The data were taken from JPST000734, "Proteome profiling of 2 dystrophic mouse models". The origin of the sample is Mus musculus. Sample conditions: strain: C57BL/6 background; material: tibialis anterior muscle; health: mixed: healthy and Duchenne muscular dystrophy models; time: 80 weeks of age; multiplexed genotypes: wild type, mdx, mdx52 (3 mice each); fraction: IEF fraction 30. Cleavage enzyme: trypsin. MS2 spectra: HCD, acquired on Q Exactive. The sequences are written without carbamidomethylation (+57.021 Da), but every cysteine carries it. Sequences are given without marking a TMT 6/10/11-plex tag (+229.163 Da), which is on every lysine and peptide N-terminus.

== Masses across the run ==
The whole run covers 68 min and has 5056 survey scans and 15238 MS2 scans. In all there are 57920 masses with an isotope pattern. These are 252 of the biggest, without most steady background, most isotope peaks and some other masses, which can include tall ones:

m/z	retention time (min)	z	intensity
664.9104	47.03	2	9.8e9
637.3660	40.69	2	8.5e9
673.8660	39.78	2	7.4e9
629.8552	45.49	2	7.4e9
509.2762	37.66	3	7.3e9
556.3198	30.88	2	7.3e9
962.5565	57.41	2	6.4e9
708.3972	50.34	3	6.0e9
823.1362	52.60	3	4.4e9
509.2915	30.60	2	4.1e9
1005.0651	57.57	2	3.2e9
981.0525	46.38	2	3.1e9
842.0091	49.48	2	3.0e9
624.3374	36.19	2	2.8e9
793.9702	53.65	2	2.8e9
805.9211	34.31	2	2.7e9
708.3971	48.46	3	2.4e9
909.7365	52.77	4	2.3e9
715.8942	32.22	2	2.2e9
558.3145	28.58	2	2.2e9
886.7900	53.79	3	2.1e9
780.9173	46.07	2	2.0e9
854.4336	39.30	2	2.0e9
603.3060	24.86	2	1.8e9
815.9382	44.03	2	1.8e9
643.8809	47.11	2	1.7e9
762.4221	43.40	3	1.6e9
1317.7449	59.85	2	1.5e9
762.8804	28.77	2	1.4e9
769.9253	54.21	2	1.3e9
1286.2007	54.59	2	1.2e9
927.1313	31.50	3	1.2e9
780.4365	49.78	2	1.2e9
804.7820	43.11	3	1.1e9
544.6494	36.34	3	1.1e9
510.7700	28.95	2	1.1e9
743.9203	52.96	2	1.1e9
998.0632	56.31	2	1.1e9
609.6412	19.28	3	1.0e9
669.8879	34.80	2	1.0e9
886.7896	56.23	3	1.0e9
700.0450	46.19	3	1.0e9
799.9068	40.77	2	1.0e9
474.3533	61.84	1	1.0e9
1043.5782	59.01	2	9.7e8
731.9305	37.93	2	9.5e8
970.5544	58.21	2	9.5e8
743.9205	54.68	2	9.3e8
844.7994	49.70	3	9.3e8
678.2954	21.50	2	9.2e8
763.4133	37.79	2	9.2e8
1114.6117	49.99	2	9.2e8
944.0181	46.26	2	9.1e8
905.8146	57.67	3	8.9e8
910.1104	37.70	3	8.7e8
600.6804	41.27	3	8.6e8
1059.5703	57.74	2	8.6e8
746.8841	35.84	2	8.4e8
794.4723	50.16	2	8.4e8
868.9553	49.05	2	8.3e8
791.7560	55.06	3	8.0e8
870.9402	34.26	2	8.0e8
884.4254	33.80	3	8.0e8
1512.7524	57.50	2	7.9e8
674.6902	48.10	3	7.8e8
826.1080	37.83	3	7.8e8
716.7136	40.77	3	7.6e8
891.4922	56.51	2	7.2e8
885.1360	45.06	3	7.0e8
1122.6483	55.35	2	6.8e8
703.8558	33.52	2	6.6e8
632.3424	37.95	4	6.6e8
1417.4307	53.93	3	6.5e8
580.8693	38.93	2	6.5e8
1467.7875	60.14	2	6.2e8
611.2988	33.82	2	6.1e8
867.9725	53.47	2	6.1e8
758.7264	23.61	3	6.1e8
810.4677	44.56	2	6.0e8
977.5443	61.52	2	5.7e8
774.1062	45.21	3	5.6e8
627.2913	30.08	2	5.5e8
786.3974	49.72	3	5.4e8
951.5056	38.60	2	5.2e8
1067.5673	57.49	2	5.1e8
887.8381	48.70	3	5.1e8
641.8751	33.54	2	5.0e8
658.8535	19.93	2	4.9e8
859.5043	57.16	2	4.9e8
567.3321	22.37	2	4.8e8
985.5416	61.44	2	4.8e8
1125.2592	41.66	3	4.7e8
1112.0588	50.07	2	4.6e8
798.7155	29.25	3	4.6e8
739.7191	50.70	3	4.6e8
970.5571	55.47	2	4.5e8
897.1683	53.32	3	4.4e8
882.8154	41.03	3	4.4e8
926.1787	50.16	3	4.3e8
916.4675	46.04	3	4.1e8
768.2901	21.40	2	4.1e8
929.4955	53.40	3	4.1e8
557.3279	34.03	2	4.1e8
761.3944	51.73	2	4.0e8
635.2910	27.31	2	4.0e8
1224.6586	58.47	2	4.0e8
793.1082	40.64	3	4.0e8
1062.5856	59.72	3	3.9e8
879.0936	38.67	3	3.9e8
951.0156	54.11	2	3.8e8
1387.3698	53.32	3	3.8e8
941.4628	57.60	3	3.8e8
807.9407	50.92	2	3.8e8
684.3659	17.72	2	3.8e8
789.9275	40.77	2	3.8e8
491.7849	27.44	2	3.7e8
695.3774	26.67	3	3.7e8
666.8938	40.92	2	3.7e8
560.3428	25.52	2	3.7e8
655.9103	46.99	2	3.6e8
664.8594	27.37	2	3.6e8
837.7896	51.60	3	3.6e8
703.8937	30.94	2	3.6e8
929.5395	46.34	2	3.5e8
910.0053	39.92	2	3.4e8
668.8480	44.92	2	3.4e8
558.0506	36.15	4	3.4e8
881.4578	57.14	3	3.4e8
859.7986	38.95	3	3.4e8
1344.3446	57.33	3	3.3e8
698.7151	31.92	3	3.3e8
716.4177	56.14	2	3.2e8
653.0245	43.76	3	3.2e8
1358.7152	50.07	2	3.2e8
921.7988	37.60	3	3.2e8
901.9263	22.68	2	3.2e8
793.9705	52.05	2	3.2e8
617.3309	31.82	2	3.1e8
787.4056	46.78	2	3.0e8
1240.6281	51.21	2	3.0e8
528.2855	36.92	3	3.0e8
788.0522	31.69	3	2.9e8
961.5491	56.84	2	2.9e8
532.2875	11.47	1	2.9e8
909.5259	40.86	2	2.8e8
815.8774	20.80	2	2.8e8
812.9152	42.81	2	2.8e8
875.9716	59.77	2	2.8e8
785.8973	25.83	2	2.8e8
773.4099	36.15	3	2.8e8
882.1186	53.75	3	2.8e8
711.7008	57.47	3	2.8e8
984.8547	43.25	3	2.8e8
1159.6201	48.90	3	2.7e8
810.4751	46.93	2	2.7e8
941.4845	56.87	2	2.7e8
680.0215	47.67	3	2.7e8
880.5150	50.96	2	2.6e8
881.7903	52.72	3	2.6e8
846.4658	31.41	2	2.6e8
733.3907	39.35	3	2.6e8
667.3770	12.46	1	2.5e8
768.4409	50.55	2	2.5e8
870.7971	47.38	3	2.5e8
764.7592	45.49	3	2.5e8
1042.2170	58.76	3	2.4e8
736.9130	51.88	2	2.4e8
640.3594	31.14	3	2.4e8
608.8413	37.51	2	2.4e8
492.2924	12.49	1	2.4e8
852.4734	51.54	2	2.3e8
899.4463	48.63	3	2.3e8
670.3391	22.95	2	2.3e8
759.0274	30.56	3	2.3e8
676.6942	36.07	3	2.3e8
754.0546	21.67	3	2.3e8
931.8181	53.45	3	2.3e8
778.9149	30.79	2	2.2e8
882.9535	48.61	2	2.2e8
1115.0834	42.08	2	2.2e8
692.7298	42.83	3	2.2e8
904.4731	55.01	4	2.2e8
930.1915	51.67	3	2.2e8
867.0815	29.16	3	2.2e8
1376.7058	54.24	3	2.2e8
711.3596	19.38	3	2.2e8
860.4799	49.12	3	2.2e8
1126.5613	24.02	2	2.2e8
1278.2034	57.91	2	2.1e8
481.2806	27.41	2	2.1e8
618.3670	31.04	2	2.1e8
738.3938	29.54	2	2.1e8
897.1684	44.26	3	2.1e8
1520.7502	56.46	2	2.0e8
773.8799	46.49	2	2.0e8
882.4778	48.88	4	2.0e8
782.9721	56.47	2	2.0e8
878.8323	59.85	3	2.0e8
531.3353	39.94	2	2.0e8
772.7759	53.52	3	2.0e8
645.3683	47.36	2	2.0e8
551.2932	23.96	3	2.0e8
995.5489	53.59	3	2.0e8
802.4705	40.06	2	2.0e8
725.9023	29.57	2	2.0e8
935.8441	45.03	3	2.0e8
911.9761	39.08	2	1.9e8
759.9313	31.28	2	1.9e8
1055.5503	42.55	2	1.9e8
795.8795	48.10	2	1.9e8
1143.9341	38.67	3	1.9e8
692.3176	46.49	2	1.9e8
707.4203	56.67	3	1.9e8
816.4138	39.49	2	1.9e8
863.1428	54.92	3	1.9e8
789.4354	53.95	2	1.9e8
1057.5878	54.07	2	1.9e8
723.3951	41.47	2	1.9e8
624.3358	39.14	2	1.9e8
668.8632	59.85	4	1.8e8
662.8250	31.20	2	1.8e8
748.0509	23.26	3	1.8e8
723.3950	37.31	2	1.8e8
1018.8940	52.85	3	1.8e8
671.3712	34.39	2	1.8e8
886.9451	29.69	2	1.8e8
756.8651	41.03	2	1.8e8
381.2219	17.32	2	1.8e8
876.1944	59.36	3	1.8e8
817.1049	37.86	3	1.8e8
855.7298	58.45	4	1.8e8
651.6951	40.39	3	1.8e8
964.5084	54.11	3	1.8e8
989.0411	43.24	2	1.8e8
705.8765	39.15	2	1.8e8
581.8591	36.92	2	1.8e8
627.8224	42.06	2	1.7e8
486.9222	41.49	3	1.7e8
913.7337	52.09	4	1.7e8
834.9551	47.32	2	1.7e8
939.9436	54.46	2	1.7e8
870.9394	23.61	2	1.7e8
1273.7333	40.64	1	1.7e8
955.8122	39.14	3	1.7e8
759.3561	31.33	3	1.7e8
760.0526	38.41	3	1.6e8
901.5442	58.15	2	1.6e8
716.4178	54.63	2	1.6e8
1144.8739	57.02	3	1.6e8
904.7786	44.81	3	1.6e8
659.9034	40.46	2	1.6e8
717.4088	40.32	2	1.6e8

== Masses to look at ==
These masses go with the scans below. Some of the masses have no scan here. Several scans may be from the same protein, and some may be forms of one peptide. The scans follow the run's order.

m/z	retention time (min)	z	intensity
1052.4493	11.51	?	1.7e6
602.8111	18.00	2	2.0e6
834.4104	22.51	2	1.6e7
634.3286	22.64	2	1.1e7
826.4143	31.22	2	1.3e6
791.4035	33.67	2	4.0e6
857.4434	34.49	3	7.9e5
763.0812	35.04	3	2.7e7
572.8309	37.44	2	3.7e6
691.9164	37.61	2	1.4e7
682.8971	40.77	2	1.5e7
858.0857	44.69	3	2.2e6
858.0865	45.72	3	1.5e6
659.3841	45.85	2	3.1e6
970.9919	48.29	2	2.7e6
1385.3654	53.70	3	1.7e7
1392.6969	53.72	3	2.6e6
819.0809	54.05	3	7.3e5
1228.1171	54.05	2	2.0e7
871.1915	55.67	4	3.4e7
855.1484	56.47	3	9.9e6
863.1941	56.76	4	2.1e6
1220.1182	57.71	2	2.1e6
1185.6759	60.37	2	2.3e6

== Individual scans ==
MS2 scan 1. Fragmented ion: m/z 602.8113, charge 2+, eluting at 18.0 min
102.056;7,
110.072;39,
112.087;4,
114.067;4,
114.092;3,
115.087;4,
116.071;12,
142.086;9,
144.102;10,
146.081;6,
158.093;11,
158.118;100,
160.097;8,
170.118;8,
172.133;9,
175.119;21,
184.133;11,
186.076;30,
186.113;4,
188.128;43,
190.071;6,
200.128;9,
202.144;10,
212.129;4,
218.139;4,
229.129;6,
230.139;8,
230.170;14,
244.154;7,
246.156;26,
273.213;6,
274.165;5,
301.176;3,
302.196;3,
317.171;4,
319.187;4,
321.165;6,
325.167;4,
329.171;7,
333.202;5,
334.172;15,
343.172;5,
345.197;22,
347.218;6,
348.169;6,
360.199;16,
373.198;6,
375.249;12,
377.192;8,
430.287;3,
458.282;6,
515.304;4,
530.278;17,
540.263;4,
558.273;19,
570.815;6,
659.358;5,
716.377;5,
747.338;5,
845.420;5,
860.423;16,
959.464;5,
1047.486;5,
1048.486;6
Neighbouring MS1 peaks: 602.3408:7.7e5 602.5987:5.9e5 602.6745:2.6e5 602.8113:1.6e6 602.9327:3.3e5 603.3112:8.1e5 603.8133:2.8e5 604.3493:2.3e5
Rank 1: DLGGSGEGGAR
Certainty: very strong
Also possible: none in contention
From: NLR family member X1 (Nlrx1, Q3TL44)
Matched peaks: 175.12 is y1, 246.16 is y2, 360.20 is y4, 747.34 is y9, 860.42 is y10, 345.20 is b1, 458.28 is b2, 515.30 is b3, 659.36 is b5, 716.38 is b6, 845.42 is b7, 959.46 is b9, 158.09 is y1-17, 229.13 is y2-17, 343.17 is y4-17, 430.29 is a2, 102.06 is E immonium, 112.09 is R-17 immonium, 230.17 is whole tag

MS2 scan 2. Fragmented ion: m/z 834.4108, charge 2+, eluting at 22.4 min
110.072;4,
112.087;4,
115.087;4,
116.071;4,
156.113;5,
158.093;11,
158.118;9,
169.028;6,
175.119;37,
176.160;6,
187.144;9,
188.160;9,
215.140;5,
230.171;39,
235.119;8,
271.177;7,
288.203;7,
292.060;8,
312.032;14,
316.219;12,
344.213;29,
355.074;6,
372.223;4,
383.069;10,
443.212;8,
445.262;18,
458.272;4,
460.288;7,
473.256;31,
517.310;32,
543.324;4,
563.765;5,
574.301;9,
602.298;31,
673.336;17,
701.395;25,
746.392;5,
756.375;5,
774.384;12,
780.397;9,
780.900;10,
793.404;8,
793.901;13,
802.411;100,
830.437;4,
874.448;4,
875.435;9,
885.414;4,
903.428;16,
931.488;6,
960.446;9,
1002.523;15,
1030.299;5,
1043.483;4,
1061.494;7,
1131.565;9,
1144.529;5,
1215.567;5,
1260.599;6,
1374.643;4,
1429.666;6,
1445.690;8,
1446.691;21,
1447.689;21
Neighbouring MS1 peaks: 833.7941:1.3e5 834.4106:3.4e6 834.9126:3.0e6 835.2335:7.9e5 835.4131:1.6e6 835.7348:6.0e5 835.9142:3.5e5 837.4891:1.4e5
Rank 1: NEEATEGTM(+15.99)ATLR
Certainty: very strong
Also possible: none in contention
From: Obscurin (Obscn, A2AAJ9)
Matched peaks: 175.12 is y1, 288.20 is y2, 460.29 is y4, 344.21 is b1, 473.26 is b2, 602.30 is b3, 673.34 is b4, 774.38 is b5, 903.43 is b6, 960.45 is b7, 1061.49 is b8, 158.09 is y1-17, 271.18 is y2-17, 372.22 is y3-17, 543.32 is y5-64, 701.40 is y7-64, 830.44 is y8-64, 931.49 is y9-64, 1002.52 is y10-64, 1131.57 is y11-64, 756.38 is b5-18, 885.41 is b6-18, 1043.48 is b8-18, 1144.53 is b9-64, 1215.57 is b10-64, 316.22 is a1, 445.26 is a2, 574.30 is a3, 746.39 is a5, 875.44 is a6, 802.41 is precursor-64^2, 112.09 is R-17 immonium, 230.17 is whole tag

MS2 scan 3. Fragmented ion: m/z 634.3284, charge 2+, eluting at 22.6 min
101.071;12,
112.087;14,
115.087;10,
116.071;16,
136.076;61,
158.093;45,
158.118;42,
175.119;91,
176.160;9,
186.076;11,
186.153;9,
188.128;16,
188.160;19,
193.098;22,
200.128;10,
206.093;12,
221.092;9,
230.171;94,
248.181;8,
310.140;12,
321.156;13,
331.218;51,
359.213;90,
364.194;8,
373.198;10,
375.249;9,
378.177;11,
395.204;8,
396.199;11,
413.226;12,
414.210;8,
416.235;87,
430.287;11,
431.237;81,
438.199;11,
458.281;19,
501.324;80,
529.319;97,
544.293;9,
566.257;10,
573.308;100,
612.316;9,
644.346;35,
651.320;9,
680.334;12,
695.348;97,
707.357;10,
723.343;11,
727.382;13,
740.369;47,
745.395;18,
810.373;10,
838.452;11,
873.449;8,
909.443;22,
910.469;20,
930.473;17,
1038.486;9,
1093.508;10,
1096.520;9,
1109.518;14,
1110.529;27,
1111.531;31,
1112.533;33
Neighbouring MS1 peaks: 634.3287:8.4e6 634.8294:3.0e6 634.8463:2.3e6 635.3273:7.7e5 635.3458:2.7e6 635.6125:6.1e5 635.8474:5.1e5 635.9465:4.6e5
Rank 1: EVDATQGYR
Certainty: very strong
Also possible: none in contention
From: Glycogen [starch] synthase, muscle (Gys1, Q9Z1E4)
Matched peaks: 175.12 is y1, 395.20 is y3, 695.35 is y6, 810.37 is y7, 909.44 is y8, 359.21 is b1, 458.28 is b2, 573.31 is b3, 644.35 is b4, 745.40 is b5, 873.45 is b6, 930.47 is b7, 158.09 is y1-17, 321.16 is y2-17, 378.18 is y3-17, 727.38 is b5-18, 331.22 is a1, 430.29 is a2, 193.10 is int GY-28, 221.09 is int GY, 101.07 is Q immonium, 112.09 is R-17 immonium, 136.08 is Y immonium, 230.17 is whole tag

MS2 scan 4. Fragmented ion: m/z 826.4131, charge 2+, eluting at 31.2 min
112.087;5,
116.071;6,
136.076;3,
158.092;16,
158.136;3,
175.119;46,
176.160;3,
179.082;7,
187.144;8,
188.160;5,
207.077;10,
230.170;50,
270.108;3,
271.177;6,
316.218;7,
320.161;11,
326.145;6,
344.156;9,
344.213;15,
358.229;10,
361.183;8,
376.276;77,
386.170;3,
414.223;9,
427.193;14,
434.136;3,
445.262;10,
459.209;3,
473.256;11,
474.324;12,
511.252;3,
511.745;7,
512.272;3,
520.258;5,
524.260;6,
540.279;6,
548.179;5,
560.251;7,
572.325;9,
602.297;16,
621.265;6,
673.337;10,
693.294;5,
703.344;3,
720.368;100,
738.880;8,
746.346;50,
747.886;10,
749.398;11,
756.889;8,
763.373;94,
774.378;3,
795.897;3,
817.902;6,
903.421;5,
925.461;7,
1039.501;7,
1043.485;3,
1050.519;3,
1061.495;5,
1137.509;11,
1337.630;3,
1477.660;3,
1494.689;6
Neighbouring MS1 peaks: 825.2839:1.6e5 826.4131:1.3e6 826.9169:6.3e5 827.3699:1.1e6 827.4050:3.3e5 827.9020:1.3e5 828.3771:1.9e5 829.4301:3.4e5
Against scan 2, this peptide measures about 16.00 Da lighter. Shared peaks include that scan's b1, b2, b3, b4, b5, b6, b8 and y1.
Rank 1: NEEATEGTMATLR
Certainty: very strong
Also possible: none in contention
From: Obscurin (Obscn, A2AAJ9)
Matched peaks: 175.12 is y1, 749.40 is y7, 1050.52 is y10, 344.21 is b1, 473.26 is b2, 602.30 is b3, 673.34 is b4, 774.38 is b5, 903.42 is b6, 1061.50 is b8, 158.09 is y1-17, 271.18 is y2-17, 1043.49 is b8-18, 316.22 is a1, 445.26 is a2, 817.90 is precursor-17^2, 112.09 is R-17 immonium, 230.17 is whole tag

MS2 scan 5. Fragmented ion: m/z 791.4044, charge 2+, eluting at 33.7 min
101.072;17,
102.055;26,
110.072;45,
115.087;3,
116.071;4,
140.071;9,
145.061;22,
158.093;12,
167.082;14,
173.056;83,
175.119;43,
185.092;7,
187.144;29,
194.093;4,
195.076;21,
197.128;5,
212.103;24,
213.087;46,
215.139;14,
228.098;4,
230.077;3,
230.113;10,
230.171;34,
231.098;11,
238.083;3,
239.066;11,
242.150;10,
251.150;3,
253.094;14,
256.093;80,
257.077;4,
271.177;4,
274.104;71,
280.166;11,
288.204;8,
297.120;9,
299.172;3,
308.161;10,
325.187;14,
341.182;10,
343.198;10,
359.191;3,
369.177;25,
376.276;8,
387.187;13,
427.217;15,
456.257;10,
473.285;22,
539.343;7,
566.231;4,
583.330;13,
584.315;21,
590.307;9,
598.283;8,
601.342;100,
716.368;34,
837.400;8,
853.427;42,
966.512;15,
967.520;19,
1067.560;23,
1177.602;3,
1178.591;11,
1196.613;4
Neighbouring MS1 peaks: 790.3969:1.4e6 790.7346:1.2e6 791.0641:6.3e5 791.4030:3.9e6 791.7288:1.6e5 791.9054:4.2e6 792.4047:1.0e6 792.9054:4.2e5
Rank 1: unidentified

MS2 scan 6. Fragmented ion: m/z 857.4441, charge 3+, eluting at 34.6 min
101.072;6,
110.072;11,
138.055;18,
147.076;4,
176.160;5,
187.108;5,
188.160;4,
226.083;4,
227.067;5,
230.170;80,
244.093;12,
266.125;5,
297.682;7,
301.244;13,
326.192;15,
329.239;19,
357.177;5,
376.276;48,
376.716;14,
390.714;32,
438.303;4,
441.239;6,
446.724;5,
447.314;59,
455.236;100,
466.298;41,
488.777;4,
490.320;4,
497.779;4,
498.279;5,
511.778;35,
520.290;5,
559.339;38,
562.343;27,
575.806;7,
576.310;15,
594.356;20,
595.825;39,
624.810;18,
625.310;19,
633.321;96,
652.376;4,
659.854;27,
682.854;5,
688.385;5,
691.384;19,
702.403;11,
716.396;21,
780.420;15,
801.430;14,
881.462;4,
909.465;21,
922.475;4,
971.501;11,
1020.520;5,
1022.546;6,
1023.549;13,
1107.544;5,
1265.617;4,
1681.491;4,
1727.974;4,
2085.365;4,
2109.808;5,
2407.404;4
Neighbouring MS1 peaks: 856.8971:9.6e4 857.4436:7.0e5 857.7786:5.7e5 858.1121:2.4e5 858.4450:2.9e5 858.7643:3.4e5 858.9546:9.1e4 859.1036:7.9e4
Rank 1: VHQGEELQDVVSSNQEDAK
Certainty: very strong
Also possible: none in contention
From: Solute carrier family 26 member 6 (Slc26a6, Q8CIW6)
Matched peaks: 376.28 is y1, 447.31 is y2, 562.34 is y3, 691.38 is y4, 1020.52 is y7, 1107.54 is y8, 329.24 is b1, 466.30 is b2, 594.36 is b3, 297.68 is b3^2, 326.19 is b4^2, 780.42 is b5, 390.71 is b5^2, 909.47 is b6, 455.24 is b6^2, 1022.55 is b7, 511.78 is b7^2, 575.81 is b8^2, 633.32 is b9^2, 682.85 is b10^2, 801.43 is y5-18, 446.72 is b6-17^2, 624.81 is b9-17^2, 301.24 is a1, 438.30 is a2, 187.11 is int VS, 244.09 is int QD, 266.13 is int HQ, 357.18 is int LQD, 101.07 is Q immonium, 110.07 is H immonium, 230.17 is whole tag, 625.31 is b9-17^2 iso1

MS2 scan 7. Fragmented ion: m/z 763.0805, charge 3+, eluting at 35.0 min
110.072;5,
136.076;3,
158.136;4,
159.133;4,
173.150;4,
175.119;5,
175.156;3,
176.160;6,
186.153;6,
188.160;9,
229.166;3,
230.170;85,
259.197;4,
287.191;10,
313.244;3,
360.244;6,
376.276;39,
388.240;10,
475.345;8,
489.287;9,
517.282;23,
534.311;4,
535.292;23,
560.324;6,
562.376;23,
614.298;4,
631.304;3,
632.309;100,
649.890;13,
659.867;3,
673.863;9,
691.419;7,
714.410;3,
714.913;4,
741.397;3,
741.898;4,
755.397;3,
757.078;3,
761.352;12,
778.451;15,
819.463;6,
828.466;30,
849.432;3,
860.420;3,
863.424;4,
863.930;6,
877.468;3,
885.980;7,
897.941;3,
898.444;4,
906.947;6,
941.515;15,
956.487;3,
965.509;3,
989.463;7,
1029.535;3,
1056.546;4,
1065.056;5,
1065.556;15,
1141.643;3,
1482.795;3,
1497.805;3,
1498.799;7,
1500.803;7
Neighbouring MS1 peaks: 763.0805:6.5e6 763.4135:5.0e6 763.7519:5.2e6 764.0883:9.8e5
Rank 1: GTEDEVEKYSESVK
Certainty: very strong
Also possible: none in contention
From: Tropomyosin beta chain (Tpm2, P58774)
Matched peaks: 376.28 is y1, 475.35 is y2, 562.38 is y3, 691.42 is y4, 778.45 is y5, 941.52 is y6, 649.89 is y7^2, 714.41 is y8^2, 828.47 is y10^2, 885.98 is y11^2, 287.19 is b1, 388.24 is b2, 517.28 is b3, 632.31 is b4, 761.35 is b5, 860.42 is b6, 989.46 is b7, 673.86 is b8^2, 755.40 is b9^2, 906.95 is b12^2, 956.49 is b13^2, 819.46 is y10-18^2, 877.47 is y11-17^2, 614.30 is b4-18, 897.94 is b12-18^2, 898.44 is b12-17^2, 259.20 is a1, 360.24 is a2, 489.29 is a3, 757.08 is precursor-18^3, 136.08 is Y immonium, 230.17 is whole tag, 714.91 is y8^2 iso1

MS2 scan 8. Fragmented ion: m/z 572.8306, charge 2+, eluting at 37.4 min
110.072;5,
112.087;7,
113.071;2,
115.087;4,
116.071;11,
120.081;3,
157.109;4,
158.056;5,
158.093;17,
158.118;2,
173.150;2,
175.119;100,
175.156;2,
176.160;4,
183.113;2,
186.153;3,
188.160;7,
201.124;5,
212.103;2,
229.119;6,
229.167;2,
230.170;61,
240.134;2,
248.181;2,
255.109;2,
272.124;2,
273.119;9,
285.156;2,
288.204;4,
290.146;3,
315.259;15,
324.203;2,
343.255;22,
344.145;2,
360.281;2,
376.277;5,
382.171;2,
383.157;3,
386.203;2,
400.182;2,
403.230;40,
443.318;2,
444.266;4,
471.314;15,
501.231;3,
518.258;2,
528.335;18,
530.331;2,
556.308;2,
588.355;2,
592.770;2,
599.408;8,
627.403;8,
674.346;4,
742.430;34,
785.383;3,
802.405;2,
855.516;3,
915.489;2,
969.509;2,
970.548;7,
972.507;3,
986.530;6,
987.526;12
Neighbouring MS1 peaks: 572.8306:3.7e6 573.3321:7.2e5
Rank 1: LQGVDLDR
Certainty: very strong
Also possible: none in contention
From: DNA repair protein RAD50 (Rad50, P70388)
Matched peaks: 175.12 is y1, 290.15 is y2, 403.23 is y3, 518.26 is y4, 674.35 is y6, 802.41 is y7, 343.26 is b1, 471.31 is b2, 528.34 is b3, 627.40 is b4, 742.43 is b5, 855.52 is b6, 970.55 is b7, 157.11 is y1-18, 158.09 is y1-17, 273.12 is y2-17, 386.20 is y3-17, 501.23 is y4-17, 785.38 is y7-17, 315.26 is a1, 443.32 is a2, 599.41 is a4, 201.12 is int DL-28, 229.12 is int DL, 272.12 is int GVD, 285.16 is int QGV, 344.15 is int DLD, 400.18 is int QGVD, 112.09 is R-17 immonium, 230.17 is whole tag

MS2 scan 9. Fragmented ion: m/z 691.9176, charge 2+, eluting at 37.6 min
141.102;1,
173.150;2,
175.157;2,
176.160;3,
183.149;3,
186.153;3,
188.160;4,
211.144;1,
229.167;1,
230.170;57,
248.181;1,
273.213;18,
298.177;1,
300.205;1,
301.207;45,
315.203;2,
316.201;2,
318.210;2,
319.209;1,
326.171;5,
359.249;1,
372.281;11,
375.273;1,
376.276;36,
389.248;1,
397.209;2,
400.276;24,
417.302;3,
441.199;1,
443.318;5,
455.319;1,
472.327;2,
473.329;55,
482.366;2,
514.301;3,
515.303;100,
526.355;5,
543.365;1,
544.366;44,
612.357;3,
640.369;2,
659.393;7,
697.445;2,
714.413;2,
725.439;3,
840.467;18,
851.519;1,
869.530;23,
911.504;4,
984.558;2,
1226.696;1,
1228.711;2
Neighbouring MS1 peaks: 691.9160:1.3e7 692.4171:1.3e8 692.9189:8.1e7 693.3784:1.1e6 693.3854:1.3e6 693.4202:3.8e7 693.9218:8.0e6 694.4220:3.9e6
Rank 1: no peptide assigned
Some peaks fit a peptide that may have been co-isolated: AVDPIDAPK/2 at m/z 692.42, with 376.28 is y1, 400.28 is b2, 473.33 is y2, 515.30 is b3, 544.37 is y3, 612.36 is b4, 659.39 is y4, 725.44 is b5, 840.47 is b6, 869.53 is y6, 911.50 is b7, 984.56 is y7

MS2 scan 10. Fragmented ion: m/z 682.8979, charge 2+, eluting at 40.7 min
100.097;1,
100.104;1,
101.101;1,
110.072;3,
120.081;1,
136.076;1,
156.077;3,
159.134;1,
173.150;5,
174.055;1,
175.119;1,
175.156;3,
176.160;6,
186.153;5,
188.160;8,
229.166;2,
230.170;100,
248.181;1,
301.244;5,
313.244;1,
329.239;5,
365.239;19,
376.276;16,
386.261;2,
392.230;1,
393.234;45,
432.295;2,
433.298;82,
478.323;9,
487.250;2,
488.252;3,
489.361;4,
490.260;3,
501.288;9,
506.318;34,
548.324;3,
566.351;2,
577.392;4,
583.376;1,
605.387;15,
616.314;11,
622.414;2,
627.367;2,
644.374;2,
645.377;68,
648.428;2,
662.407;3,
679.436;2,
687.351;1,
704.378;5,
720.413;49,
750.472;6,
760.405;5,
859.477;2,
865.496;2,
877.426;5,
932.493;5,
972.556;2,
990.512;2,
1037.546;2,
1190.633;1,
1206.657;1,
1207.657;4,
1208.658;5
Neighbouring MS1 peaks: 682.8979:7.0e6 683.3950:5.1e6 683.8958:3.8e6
Rank 1: YLVDPDGK
Certainty: very strong
Also possible: none in contention
From: Glutathione peroxidase 7 (Gpx7, Q99LJ6)
Matched peaks: 376.28 is y1, 433.30 is y2, 548.32 is y3, 645.38 is y4, 760.41 is y5, 859.48 is y6, 972.56 is y7, 393.23 is b1, 506.32 is b2, 605.39 is b3, 720.41 is b4, 932.49 is b6, 627.37 is y4-18, 365.24 is a1, 478.32 is a2, 577.39 is a3, 136.08 is Y immonium, 230.17 is whole tag

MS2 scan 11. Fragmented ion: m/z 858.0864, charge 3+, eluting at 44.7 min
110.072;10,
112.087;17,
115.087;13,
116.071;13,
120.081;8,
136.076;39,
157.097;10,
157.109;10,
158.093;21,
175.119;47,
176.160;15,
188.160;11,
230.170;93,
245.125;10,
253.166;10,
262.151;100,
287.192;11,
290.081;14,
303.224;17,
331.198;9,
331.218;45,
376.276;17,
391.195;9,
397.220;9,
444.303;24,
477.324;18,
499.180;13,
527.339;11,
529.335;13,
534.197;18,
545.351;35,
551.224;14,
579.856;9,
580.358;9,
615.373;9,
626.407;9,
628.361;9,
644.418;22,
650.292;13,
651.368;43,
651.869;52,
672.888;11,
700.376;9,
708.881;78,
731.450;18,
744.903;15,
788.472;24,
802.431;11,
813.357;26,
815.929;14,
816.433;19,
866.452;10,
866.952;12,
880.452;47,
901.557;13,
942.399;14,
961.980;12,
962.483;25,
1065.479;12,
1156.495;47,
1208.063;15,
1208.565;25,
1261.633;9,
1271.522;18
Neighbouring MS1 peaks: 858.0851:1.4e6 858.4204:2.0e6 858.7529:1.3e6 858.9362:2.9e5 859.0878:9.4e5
Rank 1: TLTVSGLREDDAE(+14.02)EYVCESR
Certainty: strong
Also possible: none in contention
From: Obscurin (Obscn, A2AAJ9)
Matched peaks: 175.12 is y1, 262.15 is y2, 391.20 is y3, 551.22 is y4, 650.29 is y5, 813.36 is y6, 942.40 is y7, 1156.50 is y9, 1271.52 is y10, 331.22 is b1, 444.30 is b2, 545.35 is b3, 644.42 is b4, 731.45 is b5, 788.47 is b6, 901.56 is b7, 529.34 is b8^2, 651.37 is b10^2, 708.88 is b11^2, 815.93 is b13^2, 880.45 is b14^2, 961.98 is b15^2, 157.11 is y1-18, 158.09 is y1-17, 245.13 is y2-17, 534.20 is y4-17, 527.34 is b3-18, 626.41 is b4-18, 303.22 is a1, 290.08 is int CE, 112.09 is R-17 immonium, 136.08 is Y immonium, 230.17 is whole tag, 651.87 is b10^2 iso1, 816.43 is b13^2 iso1, 962.48 is b15^2 iso1

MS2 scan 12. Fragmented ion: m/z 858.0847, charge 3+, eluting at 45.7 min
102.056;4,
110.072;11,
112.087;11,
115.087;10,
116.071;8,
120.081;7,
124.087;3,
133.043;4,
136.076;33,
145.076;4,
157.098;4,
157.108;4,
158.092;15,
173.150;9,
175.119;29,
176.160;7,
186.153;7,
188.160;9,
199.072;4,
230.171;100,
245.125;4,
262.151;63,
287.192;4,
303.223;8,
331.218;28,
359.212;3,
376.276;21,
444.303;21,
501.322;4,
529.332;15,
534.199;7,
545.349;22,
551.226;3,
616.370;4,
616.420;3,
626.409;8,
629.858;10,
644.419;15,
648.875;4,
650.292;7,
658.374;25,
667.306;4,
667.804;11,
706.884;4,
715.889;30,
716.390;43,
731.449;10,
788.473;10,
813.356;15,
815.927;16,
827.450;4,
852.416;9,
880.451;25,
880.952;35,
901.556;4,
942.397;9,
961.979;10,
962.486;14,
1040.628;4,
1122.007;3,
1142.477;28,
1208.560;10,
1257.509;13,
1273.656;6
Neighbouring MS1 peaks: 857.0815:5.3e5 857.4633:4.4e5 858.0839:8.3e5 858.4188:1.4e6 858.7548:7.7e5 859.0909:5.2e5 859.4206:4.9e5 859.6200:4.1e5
The same precursor as scan 11. A modification may sit on another residue here, which would move the fragments between the two sites. Recurring here: scan 11's b14^2, b15^2, y1, y2, y4, y5, y6 and y7.
Rank 1: TLTVSGLRE(+14.02)DDAEEYVCESR
Certainty: moderate
Also possible: TLTVSGLRED(+14.02)DAEEYVCESR [very weak]
From: Obscurin (Obscn, A2AAJ9)
Matched peaks under the best match: 175.12 is y1, 262.15 is y2, 551.23 is y4, 650.29 is y5, 813.36 is y6, 942.40 is y7, 1142.48 is y9, 1257.51 is y10, 331.22 is b1, 444.30 is b2, 545.35 is b3, 644.42 is b4, 731.45 is b5, 788.47 is b6, 901.56 is b7, 529.33 is b8^2, 658.37 is b10^2, 715.89 is b11^2, 815.93 is b13^2, 880.45 is b14^2, 961.98 is b15^2, 157.11 is y1-18, 158.09 is y1-17, 245.13 is y2-17, 534.20 is y4-17, 626.41 is b4-18, 1040.63 is b8-17, 706.88 is b11-18^2, 303.22 is a1, 616.42 is a4, 852.42 is precursor-17^3, 102.06 is E immonium, 112.09 is R-17 immonium, 133.04 is C(cam) immonium, 136.08 is Y immonium, 230.17 is whole tag, 716.39 is b11^2 iso1, 880.95 is b14^2 iso1, 962.49 is b15^2 iso1

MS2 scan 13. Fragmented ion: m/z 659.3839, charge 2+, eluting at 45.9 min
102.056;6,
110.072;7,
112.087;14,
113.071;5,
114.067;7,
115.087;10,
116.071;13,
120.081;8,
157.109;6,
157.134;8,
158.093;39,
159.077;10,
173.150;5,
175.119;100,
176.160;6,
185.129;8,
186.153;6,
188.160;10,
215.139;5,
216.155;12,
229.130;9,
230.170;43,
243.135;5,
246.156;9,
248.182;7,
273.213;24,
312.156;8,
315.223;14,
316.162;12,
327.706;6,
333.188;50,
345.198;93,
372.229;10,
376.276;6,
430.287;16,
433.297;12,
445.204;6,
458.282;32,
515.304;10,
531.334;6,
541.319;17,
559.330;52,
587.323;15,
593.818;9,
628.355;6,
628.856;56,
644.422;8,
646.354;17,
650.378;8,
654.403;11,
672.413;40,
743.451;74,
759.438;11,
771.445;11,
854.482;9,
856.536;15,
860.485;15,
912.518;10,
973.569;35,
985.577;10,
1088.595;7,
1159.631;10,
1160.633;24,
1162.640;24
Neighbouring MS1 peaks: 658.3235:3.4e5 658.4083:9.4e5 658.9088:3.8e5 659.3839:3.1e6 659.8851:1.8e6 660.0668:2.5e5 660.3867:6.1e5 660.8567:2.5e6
Rank 1: DLTIAIESAR
Certainty: very strong
Also possible: none in contention
From: H(+)/Cl(-) exchange transporter 3 (Clcn3, P51791)
Matched peaks: 175.12 is y1, 246.16 is y2, 333.19 is y3, 646.35 is y6, 759.44 is y7, 860.49 is y8, 973.57 is y9, 345.20 is b1, 458.28 is b2, 559.33 is b3, 672.41 is b4, 743.45 is b5, 856.54 is b6, 985.58 is b7, 157.11 is y1-18, 158.09 is y1-17, 229.13 is y2-17, 316.16 is y3-17, 445.20 is y4-17, 541.32 is b3-18, 654.40 is b4-18, 430.29 is a2, 531.33 is a3, 644.42 is a4, 650.38 is precursor-18^2, 157.13 is int IA-28, 159.08 is int SA, 185.13 is int IA, 215.14 is int LT, 243.14 is int IE, 102.06 is E immonium, 112.09 is R-17 immonium, 230.17 is whole tag

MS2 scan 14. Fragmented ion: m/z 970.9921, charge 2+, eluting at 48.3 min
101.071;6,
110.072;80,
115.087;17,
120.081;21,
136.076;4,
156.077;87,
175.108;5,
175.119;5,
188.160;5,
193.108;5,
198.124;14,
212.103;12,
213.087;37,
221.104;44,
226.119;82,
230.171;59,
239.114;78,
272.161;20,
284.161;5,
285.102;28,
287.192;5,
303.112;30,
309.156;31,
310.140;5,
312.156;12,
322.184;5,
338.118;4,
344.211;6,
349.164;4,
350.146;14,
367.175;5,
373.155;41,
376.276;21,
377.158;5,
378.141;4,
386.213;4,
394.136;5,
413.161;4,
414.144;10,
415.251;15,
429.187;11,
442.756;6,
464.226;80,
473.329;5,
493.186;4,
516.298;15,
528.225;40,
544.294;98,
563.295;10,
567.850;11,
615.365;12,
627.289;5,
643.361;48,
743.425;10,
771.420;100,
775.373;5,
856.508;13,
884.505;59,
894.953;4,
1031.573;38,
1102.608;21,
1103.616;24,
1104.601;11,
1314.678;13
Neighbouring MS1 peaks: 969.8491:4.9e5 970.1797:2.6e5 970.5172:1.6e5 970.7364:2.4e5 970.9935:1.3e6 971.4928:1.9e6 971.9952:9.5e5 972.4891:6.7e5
Rank 1: GGAEVQIFAPDVPQM(+15.99)H
Certainty: very strong
Also possible: none in contention
From: Glutamine amidotransferase-like class 1 domain-containing protein 3, mitochondrial (Gatd3, Q9D172)
Matched peaks: 156.08 is y1, 303.11 is y2, 528.23 is y4, 627.29 is y5, 287.19 is b1, 344.21 is b2, 415.25 is b3, 544.29 is b4, 643.36 is b5, 771.42 is b6, 884.51 is b7, 1031.57 is b8, 1102.61 is b9, 1314.68 is b11, 239.11 is y2-64, 285.10 is y2-18, 367.18 is y3-64, 413.16 is y3-18, 414.14 is y3-17, 464.23 is y4-64, 563.30 is y5-64, 775.37 is y7-64, 516.30 is a4, 615.37 is a5, 743.43 is a6, 856.51 is a7, 198.12 is int PQ-28, 213.09 is int PD, 226.12 is int PQ, 312.16 is int PDV, 373.16 is int PQM(+15.99), 101.07 is Q immonium, 110.07 is H immonium, 120.08 is F immonium, 230.17 is whole tag, 1103.62 is b9 iso1

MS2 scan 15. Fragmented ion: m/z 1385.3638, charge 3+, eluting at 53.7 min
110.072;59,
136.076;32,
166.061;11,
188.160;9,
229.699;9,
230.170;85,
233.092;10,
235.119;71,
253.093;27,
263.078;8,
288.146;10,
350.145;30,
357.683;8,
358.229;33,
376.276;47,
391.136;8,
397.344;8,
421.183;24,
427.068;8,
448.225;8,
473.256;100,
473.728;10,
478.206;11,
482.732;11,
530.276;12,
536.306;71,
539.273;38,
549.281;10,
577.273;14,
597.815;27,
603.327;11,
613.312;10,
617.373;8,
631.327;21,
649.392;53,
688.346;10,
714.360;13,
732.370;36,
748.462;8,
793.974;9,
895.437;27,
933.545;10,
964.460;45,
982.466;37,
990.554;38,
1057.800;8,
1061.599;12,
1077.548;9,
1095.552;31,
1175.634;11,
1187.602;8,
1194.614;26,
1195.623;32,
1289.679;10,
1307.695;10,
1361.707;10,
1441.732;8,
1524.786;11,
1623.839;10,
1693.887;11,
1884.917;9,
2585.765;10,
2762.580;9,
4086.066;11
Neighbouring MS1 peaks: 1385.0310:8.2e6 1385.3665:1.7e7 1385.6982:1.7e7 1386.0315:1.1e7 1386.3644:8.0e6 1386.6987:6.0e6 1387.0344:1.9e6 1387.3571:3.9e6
Rank 1: QDGTTYSLVLTDVAPHDAGVYTCVAN(+0.98)NAGGQVLCK
Certainty: weak
Also possible: QDGTTYSLVLTDVAPHDAGVYTCVANNAGGQVLCK via the M+1 peak [very weak]
From: Obscurin (Obscn, A2AAJ9)
Matched peaks under the best match: 376.28 is y1, 536.31 is y2, 649.39 is y3, 748.46 is y4, 933.55 is y6, 990.55 is y7, 1061.60 is y8, 1175.63 is y9, 1361.71 is y11, 1884.92 is y15, 358.23 is b1, 473.26 is b2, 530.28 is b3, 631.33 is b4, 732.37 is b5, 895.44 is b6, 982.47 is b7, 1095.55 is b8, 1194.61 is b9, 1307.70 is b10, 1693.89 is b14, 613.31 is b4-18, 714.36 is b5-18, 964.46 is b7-18, 1077.55 is b8-18, 1289.68 is b10-18, 603.33 is a4, 235.12 is int PH, 253.09 is int HD, 350.15 is int PHD, 421.18 is int APHD, 478.21 is int PHDAG, 577.27 is int PHDAGV, 110.07 is H immonium, 136.08 is Y immonium, 230.17 is whole tag, 1195.62 is b9 iso1

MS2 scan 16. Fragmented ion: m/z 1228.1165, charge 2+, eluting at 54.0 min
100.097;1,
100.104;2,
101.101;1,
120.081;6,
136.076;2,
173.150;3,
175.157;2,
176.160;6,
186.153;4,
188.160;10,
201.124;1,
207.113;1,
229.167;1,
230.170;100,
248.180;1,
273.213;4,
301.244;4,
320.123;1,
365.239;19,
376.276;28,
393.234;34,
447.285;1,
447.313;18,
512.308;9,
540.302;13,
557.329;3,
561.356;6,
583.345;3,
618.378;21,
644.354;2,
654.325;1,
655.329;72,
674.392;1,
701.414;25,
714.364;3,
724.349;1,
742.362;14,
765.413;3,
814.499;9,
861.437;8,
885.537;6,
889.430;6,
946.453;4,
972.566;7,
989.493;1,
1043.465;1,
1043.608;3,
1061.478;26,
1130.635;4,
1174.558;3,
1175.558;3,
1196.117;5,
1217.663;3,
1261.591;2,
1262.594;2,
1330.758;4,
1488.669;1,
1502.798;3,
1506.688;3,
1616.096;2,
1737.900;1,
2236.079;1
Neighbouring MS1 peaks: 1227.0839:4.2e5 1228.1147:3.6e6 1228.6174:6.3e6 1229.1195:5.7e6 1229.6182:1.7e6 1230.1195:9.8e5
Rank 1: YFDSFGDLSSASAIM(+15.99)GNAK
Certainty: very strong
Also possible: none in contention
From: Beta-globin (Hbbt1, A8DUK2)
Matched peaks: 376.28 is y1, 447.31 is y2, 561.36 is y3, 618.38 is y4, 765.41 is y5, 393.23 is b1, 540.30 is b2, 655.33 is b3, 742.36 is b4, 889.43 is b5, 946.45 is b6, 1061.48 is b7, 1174.56 is b8, 1261.59 is b9, 1506.69 is b12, 701.41 is y5-64, 814.50 is y6-64, 885.54 is y7-64, 972.57 is y8-64, 1043.61 is y9-64, 1130.64 is y10-64, 1217.66 is y11-64, 1330.76 is y12-64, 1502.80 is y14-64, 724.35 is b4-18, 1043.47 is b7-18, 365.24 is a1, 512.31 is a2, 714.36 is a4, 861.44 is a5, 1196.12 is precursor-64^2, 201.12 is int LS, 320.12 is int FGD, 120.08 is F immonium, 136.08 is Y immonium, 230.17 is whole tag, 1175.56 is b8 iso1, 1262.59 is b9 iso1

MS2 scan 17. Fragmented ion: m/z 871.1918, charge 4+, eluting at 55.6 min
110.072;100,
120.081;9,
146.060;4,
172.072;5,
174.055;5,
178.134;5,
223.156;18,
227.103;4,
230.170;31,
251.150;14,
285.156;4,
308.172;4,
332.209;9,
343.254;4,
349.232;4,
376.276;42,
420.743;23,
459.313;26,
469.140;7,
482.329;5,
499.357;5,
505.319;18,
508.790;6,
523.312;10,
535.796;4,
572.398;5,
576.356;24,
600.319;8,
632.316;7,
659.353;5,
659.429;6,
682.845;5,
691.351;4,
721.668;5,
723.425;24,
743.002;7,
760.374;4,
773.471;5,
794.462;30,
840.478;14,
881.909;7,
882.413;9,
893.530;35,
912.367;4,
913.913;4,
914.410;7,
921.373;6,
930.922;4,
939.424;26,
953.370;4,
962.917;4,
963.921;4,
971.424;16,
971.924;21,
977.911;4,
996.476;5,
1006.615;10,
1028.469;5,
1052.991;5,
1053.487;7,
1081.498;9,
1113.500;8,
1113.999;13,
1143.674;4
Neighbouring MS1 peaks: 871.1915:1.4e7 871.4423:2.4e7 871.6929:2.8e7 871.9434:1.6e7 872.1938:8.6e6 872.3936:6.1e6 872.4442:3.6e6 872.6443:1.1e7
Rank 1: LRPEDM(+15.99)FETW(+31.99)EDDLNGIHIVAFAEK
Certainty: strong
Also possible: none in contention
From: Calsequestrin-2 (Casq2, O09161)
Matched peaks: 376.28 is y1, 505.32 is y2, 576.36 is y3, 723.43 is y4, 794.46 is y5, 893.53 is y6, 1006.62 is y7, 1143.67 is y8, 343.25 is b1, 499.36 is b2, 840.48 is b5, 420.74 is b5^2, 632.32 is b8^2, 682.85 is b9^2, 913.91 is b12^2, 971.42 is b13^2, 1113.50 is b16^2, 482.33 is b2-17, 962.92 is b13-17^2, 172.07 is int NG, 223.16 is int IH-28, 227.10 is int PE, 251.15 is int IH, 285.16 is int LNG, 308.17 is int GIH, 110.07 is H immonium, 120.08 is F immonium, 230.17 is whole tag, 914.41 is b12^2 iso1, 971.92 is b13^2 iso1, 1114.00 is b16^2 iso1

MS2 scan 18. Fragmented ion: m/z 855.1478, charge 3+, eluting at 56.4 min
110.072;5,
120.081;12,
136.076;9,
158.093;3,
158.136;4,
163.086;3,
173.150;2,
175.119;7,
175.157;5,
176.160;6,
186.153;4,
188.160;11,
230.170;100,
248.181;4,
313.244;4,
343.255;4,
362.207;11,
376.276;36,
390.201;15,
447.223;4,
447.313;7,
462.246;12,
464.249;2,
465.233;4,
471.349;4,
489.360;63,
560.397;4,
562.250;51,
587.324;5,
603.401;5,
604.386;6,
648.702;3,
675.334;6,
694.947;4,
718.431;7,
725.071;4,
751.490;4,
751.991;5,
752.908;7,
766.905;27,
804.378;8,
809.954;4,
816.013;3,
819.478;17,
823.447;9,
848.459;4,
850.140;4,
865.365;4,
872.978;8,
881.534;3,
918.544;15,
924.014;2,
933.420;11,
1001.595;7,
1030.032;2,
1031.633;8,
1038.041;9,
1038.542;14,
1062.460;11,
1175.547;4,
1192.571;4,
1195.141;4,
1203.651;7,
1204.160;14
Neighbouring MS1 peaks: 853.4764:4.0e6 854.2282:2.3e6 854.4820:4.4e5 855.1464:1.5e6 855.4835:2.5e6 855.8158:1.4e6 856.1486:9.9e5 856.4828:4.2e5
Rank 1: CGDLEEELKIVTNN(+0.98)LK
Certainty: strong
Also possible: none in contention
From: Tropomyosin beta chain (Tpm2, P58774)
Matched peaks: 376.28 is y1, 489.36 is y2, 604.39 is y3, 718.43 is y4, 819.48 is y5, 918.54 is y6, 1031.63 is y7, 694.95 is y8^2, 751.49 is y9^2, 816.01 is y10^2, 1001.60 is y13^2, 390.20 is b1, 447.22 is b2, 562.25 is b3, 675.33 is b4, 804.38 is b5, 933.42 is b6, 1062.46 is b7, 1175.55 is b8, 766.91 is b9^2, 823.45 is b10^2, 872.98 is b11^2, 1038.04 is b14^2, 471.35 is y2-18, 362.21 is a1, 230.17 is whole tag, 751.99 is y9^2 iso1, 1038.54 is b14^2 iso1

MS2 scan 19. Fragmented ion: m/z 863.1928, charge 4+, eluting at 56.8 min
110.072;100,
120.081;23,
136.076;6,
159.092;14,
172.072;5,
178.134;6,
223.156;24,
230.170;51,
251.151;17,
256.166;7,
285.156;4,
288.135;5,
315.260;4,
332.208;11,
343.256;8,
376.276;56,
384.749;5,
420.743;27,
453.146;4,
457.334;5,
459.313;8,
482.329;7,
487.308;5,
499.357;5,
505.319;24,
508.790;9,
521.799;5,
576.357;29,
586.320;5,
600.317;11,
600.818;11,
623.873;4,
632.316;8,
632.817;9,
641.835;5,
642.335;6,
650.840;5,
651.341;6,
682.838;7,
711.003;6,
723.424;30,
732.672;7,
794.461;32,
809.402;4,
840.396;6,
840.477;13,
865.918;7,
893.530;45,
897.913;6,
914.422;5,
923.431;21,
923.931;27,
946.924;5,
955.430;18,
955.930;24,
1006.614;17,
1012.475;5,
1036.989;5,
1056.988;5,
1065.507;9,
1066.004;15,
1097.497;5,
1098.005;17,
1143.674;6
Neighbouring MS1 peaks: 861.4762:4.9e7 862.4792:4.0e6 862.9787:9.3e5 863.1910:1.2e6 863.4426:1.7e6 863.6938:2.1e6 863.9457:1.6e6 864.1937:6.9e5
Compared with scan 17, the neutral mass is about 32.00 Da lighter. The peaks in common include scan 17's y1, y2, y3, y4, y5, y6, y7 and y8. Moved by the same mass, divided by the ion's charge: that scan's b12^2 to 897.91, b13^2 to 955.43, b16^2 to 1097.50.
Rank 1: LRPEDM(+15.99)FETWEDDLNGIHIVAFAEK
Certainty: very strong
Also possible: none in contention
From: Calsequestrin-2 (Casq2, O09161)
Matched peaks: 376.28 is y1, 505.32 is y2, 576.36 is y3, 723.42 is y4, 794.46 is y5, 893.53 is y6, 1006.61 is y7, 1143.67 is y8, 343.26 is b1, 499.36 is b2, 840.48 is b5, 420.74 is b5^2, 632.32 is b8^2, 682.84 is b9^2, 840.40 is b11^2, 897.91 is b12^2, 955.43 is b13^2, 1097.50 is b16^2, 487.31 is y2-18, 482.33 is b2-17, 315.26 is a1, 172.07 is int NG, 223.16 is int IH-28, 251.15 is int IH, 285.16 is int LNG, 288.14 is int TW, 110.07 is H immonium, 120.08 is F immonium, 159.09 is W immonium, 230.17 is whole tag, 632.82 is b8^2 iso1, 955.93 is b13^2 iso1

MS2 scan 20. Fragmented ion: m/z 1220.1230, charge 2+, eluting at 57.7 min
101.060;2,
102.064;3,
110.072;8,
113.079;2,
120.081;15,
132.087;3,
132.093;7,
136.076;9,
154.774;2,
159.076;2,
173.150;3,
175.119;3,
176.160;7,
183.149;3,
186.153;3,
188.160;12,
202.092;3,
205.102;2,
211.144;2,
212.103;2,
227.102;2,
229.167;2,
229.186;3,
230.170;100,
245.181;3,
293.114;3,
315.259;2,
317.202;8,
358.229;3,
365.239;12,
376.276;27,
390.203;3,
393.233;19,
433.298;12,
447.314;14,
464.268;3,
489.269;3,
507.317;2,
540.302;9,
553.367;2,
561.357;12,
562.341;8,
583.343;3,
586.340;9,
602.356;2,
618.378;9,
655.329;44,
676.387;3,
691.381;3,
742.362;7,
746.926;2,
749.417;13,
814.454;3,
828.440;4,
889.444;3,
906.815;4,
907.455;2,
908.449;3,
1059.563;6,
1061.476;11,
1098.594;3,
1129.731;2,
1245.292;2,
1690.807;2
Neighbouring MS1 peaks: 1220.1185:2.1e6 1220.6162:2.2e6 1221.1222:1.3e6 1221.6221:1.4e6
Relative to scan 16, the neutral mass is about 15.99 Da lighter. Recurring here: that scan's b2, b3, b4, b7, y1, y2, y3 and y4. Moved by the same mass: scan 16's y5 to 749.42.
Rank 1: YFDSFGDLSSASAIMGNAK
Certainty: very strong
Also possible: none in contention
From: Beta-globin (Hbbt1, A8DUK2)
Matched peaks: 376.28 is y1, 447.31 is y2, 561.36 is y3, 618.38 is y4, 749.42 is y5, 393.23 is b1, 540.30 is b2, 655.33 is b3, 742.36 is b4, 1061.48 is b7, 1690.81 is b14, 365.24 is a1, 159.08 is int SA, 120.08 is F immonium, 136.08 is Y immonium, 230.17 is whole tag

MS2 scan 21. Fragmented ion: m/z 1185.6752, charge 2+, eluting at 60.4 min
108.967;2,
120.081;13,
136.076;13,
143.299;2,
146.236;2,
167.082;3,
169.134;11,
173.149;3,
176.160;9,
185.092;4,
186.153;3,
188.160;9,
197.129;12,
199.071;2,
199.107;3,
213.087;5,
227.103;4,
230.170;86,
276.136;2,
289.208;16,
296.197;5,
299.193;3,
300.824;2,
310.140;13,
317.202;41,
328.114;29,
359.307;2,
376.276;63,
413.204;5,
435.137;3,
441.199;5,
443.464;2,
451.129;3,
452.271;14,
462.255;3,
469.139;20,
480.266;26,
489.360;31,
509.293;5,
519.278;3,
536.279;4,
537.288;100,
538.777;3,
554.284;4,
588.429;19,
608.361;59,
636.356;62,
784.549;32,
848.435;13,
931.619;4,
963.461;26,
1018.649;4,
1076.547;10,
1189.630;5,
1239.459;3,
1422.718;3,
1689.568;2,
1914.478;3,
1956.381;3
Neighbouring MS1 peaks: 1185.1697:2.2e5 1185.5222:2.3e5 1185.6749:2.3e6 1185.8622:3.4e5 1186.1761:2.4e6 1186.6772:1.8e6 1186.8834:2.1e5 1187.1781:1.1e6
Rank 1: SYGVPDDLLYSFPVVIK
Certainty: very strong
Also possible: none in contention
From: Malate dehydrogenase, cytoplasmic (Mdh1, P14152)
Matched peaks: 376.28 is y1, 489.36 is y2, 588.43 is y3, 784.55 is y5, 931.62 is y6, 1018.65 is y7, 317.20 is b1, 480.27 is b2, 537.29 is b3, 636.36 is b4, 848.44 is b6, 963.46 is b7, 1076.55 is b8, 1189.63 is b9, 462.26 is b2-18, 519.28 is b3-18, 289.21 is a1, 452.27 is a2, 509.29 is a3, 608.36 is a4, 169.13 is int VP-28, 185.09 is int PD-28, 197.13 is int VP, 213.09 is int PD, 296.20 is int PVV, 328.11 is int PDD, 441.20 is int PDDL, 554.28 is int PDDLL, 120.08 is F immonium, 136.08 is Y immonium, 230.17 is whole tag

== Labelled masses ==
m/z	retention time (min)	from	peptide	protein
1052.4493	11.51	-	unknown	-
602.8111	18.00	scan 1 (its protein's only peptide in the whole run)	DLGGSGEGGAR	Nlrx1 (rests on one peptide)
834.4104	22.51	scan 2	NEEATEGTM(+15.99)ATLR	Obscn
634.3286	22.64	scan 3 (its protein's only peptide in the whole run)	EVDATQGYR	Gys1 (rests on one peptide)
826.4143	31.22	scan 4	NEEATEGTMATLR	Obscn
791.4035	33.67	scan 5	unknown	-
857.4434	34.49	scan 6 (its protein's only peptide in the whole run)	VHQGEELQDVVSSNQEDAK	Slc26a6 (rests on one peptide)
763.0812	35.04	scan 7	GTEDEVEKYSESVK	Tpm2
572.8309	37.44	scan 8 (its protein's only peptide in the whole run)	LQGVDLDR	Rad50 (rests on one peptide)
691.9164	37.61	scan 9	unknown	-
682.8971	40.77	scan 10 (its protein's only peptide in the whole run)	YLVDPDGK	Gpx7 (rests on one peptide)
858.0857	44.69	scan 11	TLTVSGLREDDAE(+14.02)EYVCESR	Obscn
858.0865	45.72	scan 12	TLTVSGLRE(+14.02)DDAEEYVCESR (site uncertain)	Obscn
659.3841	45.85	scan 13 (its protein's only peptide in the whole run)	DLTIAIESAR	Clcn3 (rests on one peptide)
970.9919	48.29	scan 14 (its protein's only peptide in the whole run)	GGAEVQIFAPDVPQM(+15.99)H	Gatd3 (rests on one peptide)
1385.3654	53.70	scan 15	QDGTTYSLVLTDVAPHDAGVYTCVAN(+0.98)NAGGQVLCK (uncertain)	Obscn
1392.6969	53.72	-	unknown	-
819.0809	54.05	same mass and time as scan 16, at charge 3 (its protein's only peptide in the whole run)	YFDSFGDLSSASAIM(+15.99)GNAK	Hbbt1 (rests on one peptide)
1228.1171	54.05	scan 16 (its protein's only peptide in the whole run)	YFDSFGDLSSASAIM(+15.99)GNAK	Hbbt1 (rests on one peptide)
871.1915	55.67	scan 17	LRPEDM(+15.99)FETW(+31.99)EDDLNGIHIVAFAEK	Casq2
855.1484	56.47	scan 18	CGDLEEELKIVTNN(+0.98)LK	Tpm2
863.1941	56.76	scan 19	LRPEDM(+15.99)FETWEDDLNGIHIVAFAEK	Casq2
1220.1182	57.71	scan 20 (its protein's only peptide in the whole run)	YFDSFGDLSSASAIMGNAK	Hbbt1 (rests on one peptide)
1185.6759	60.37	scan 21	SYGVPDDLLYSFPVVIK	Mdh1

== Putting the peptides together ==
- Scans 2, 4, 11, 12 and 15: 3 peptides of Obscurin (Obscn, A2AAJ9). These scans cover residues 2297-2316, 4051-4063 and 7356-7390 of its 8886 residues.
- Scans 7 and 18: 2 peptides of Tropomyosin beta chain (Tpm2, P58774). These scans cover residues 52-65 and 190-205 of its 284 residues.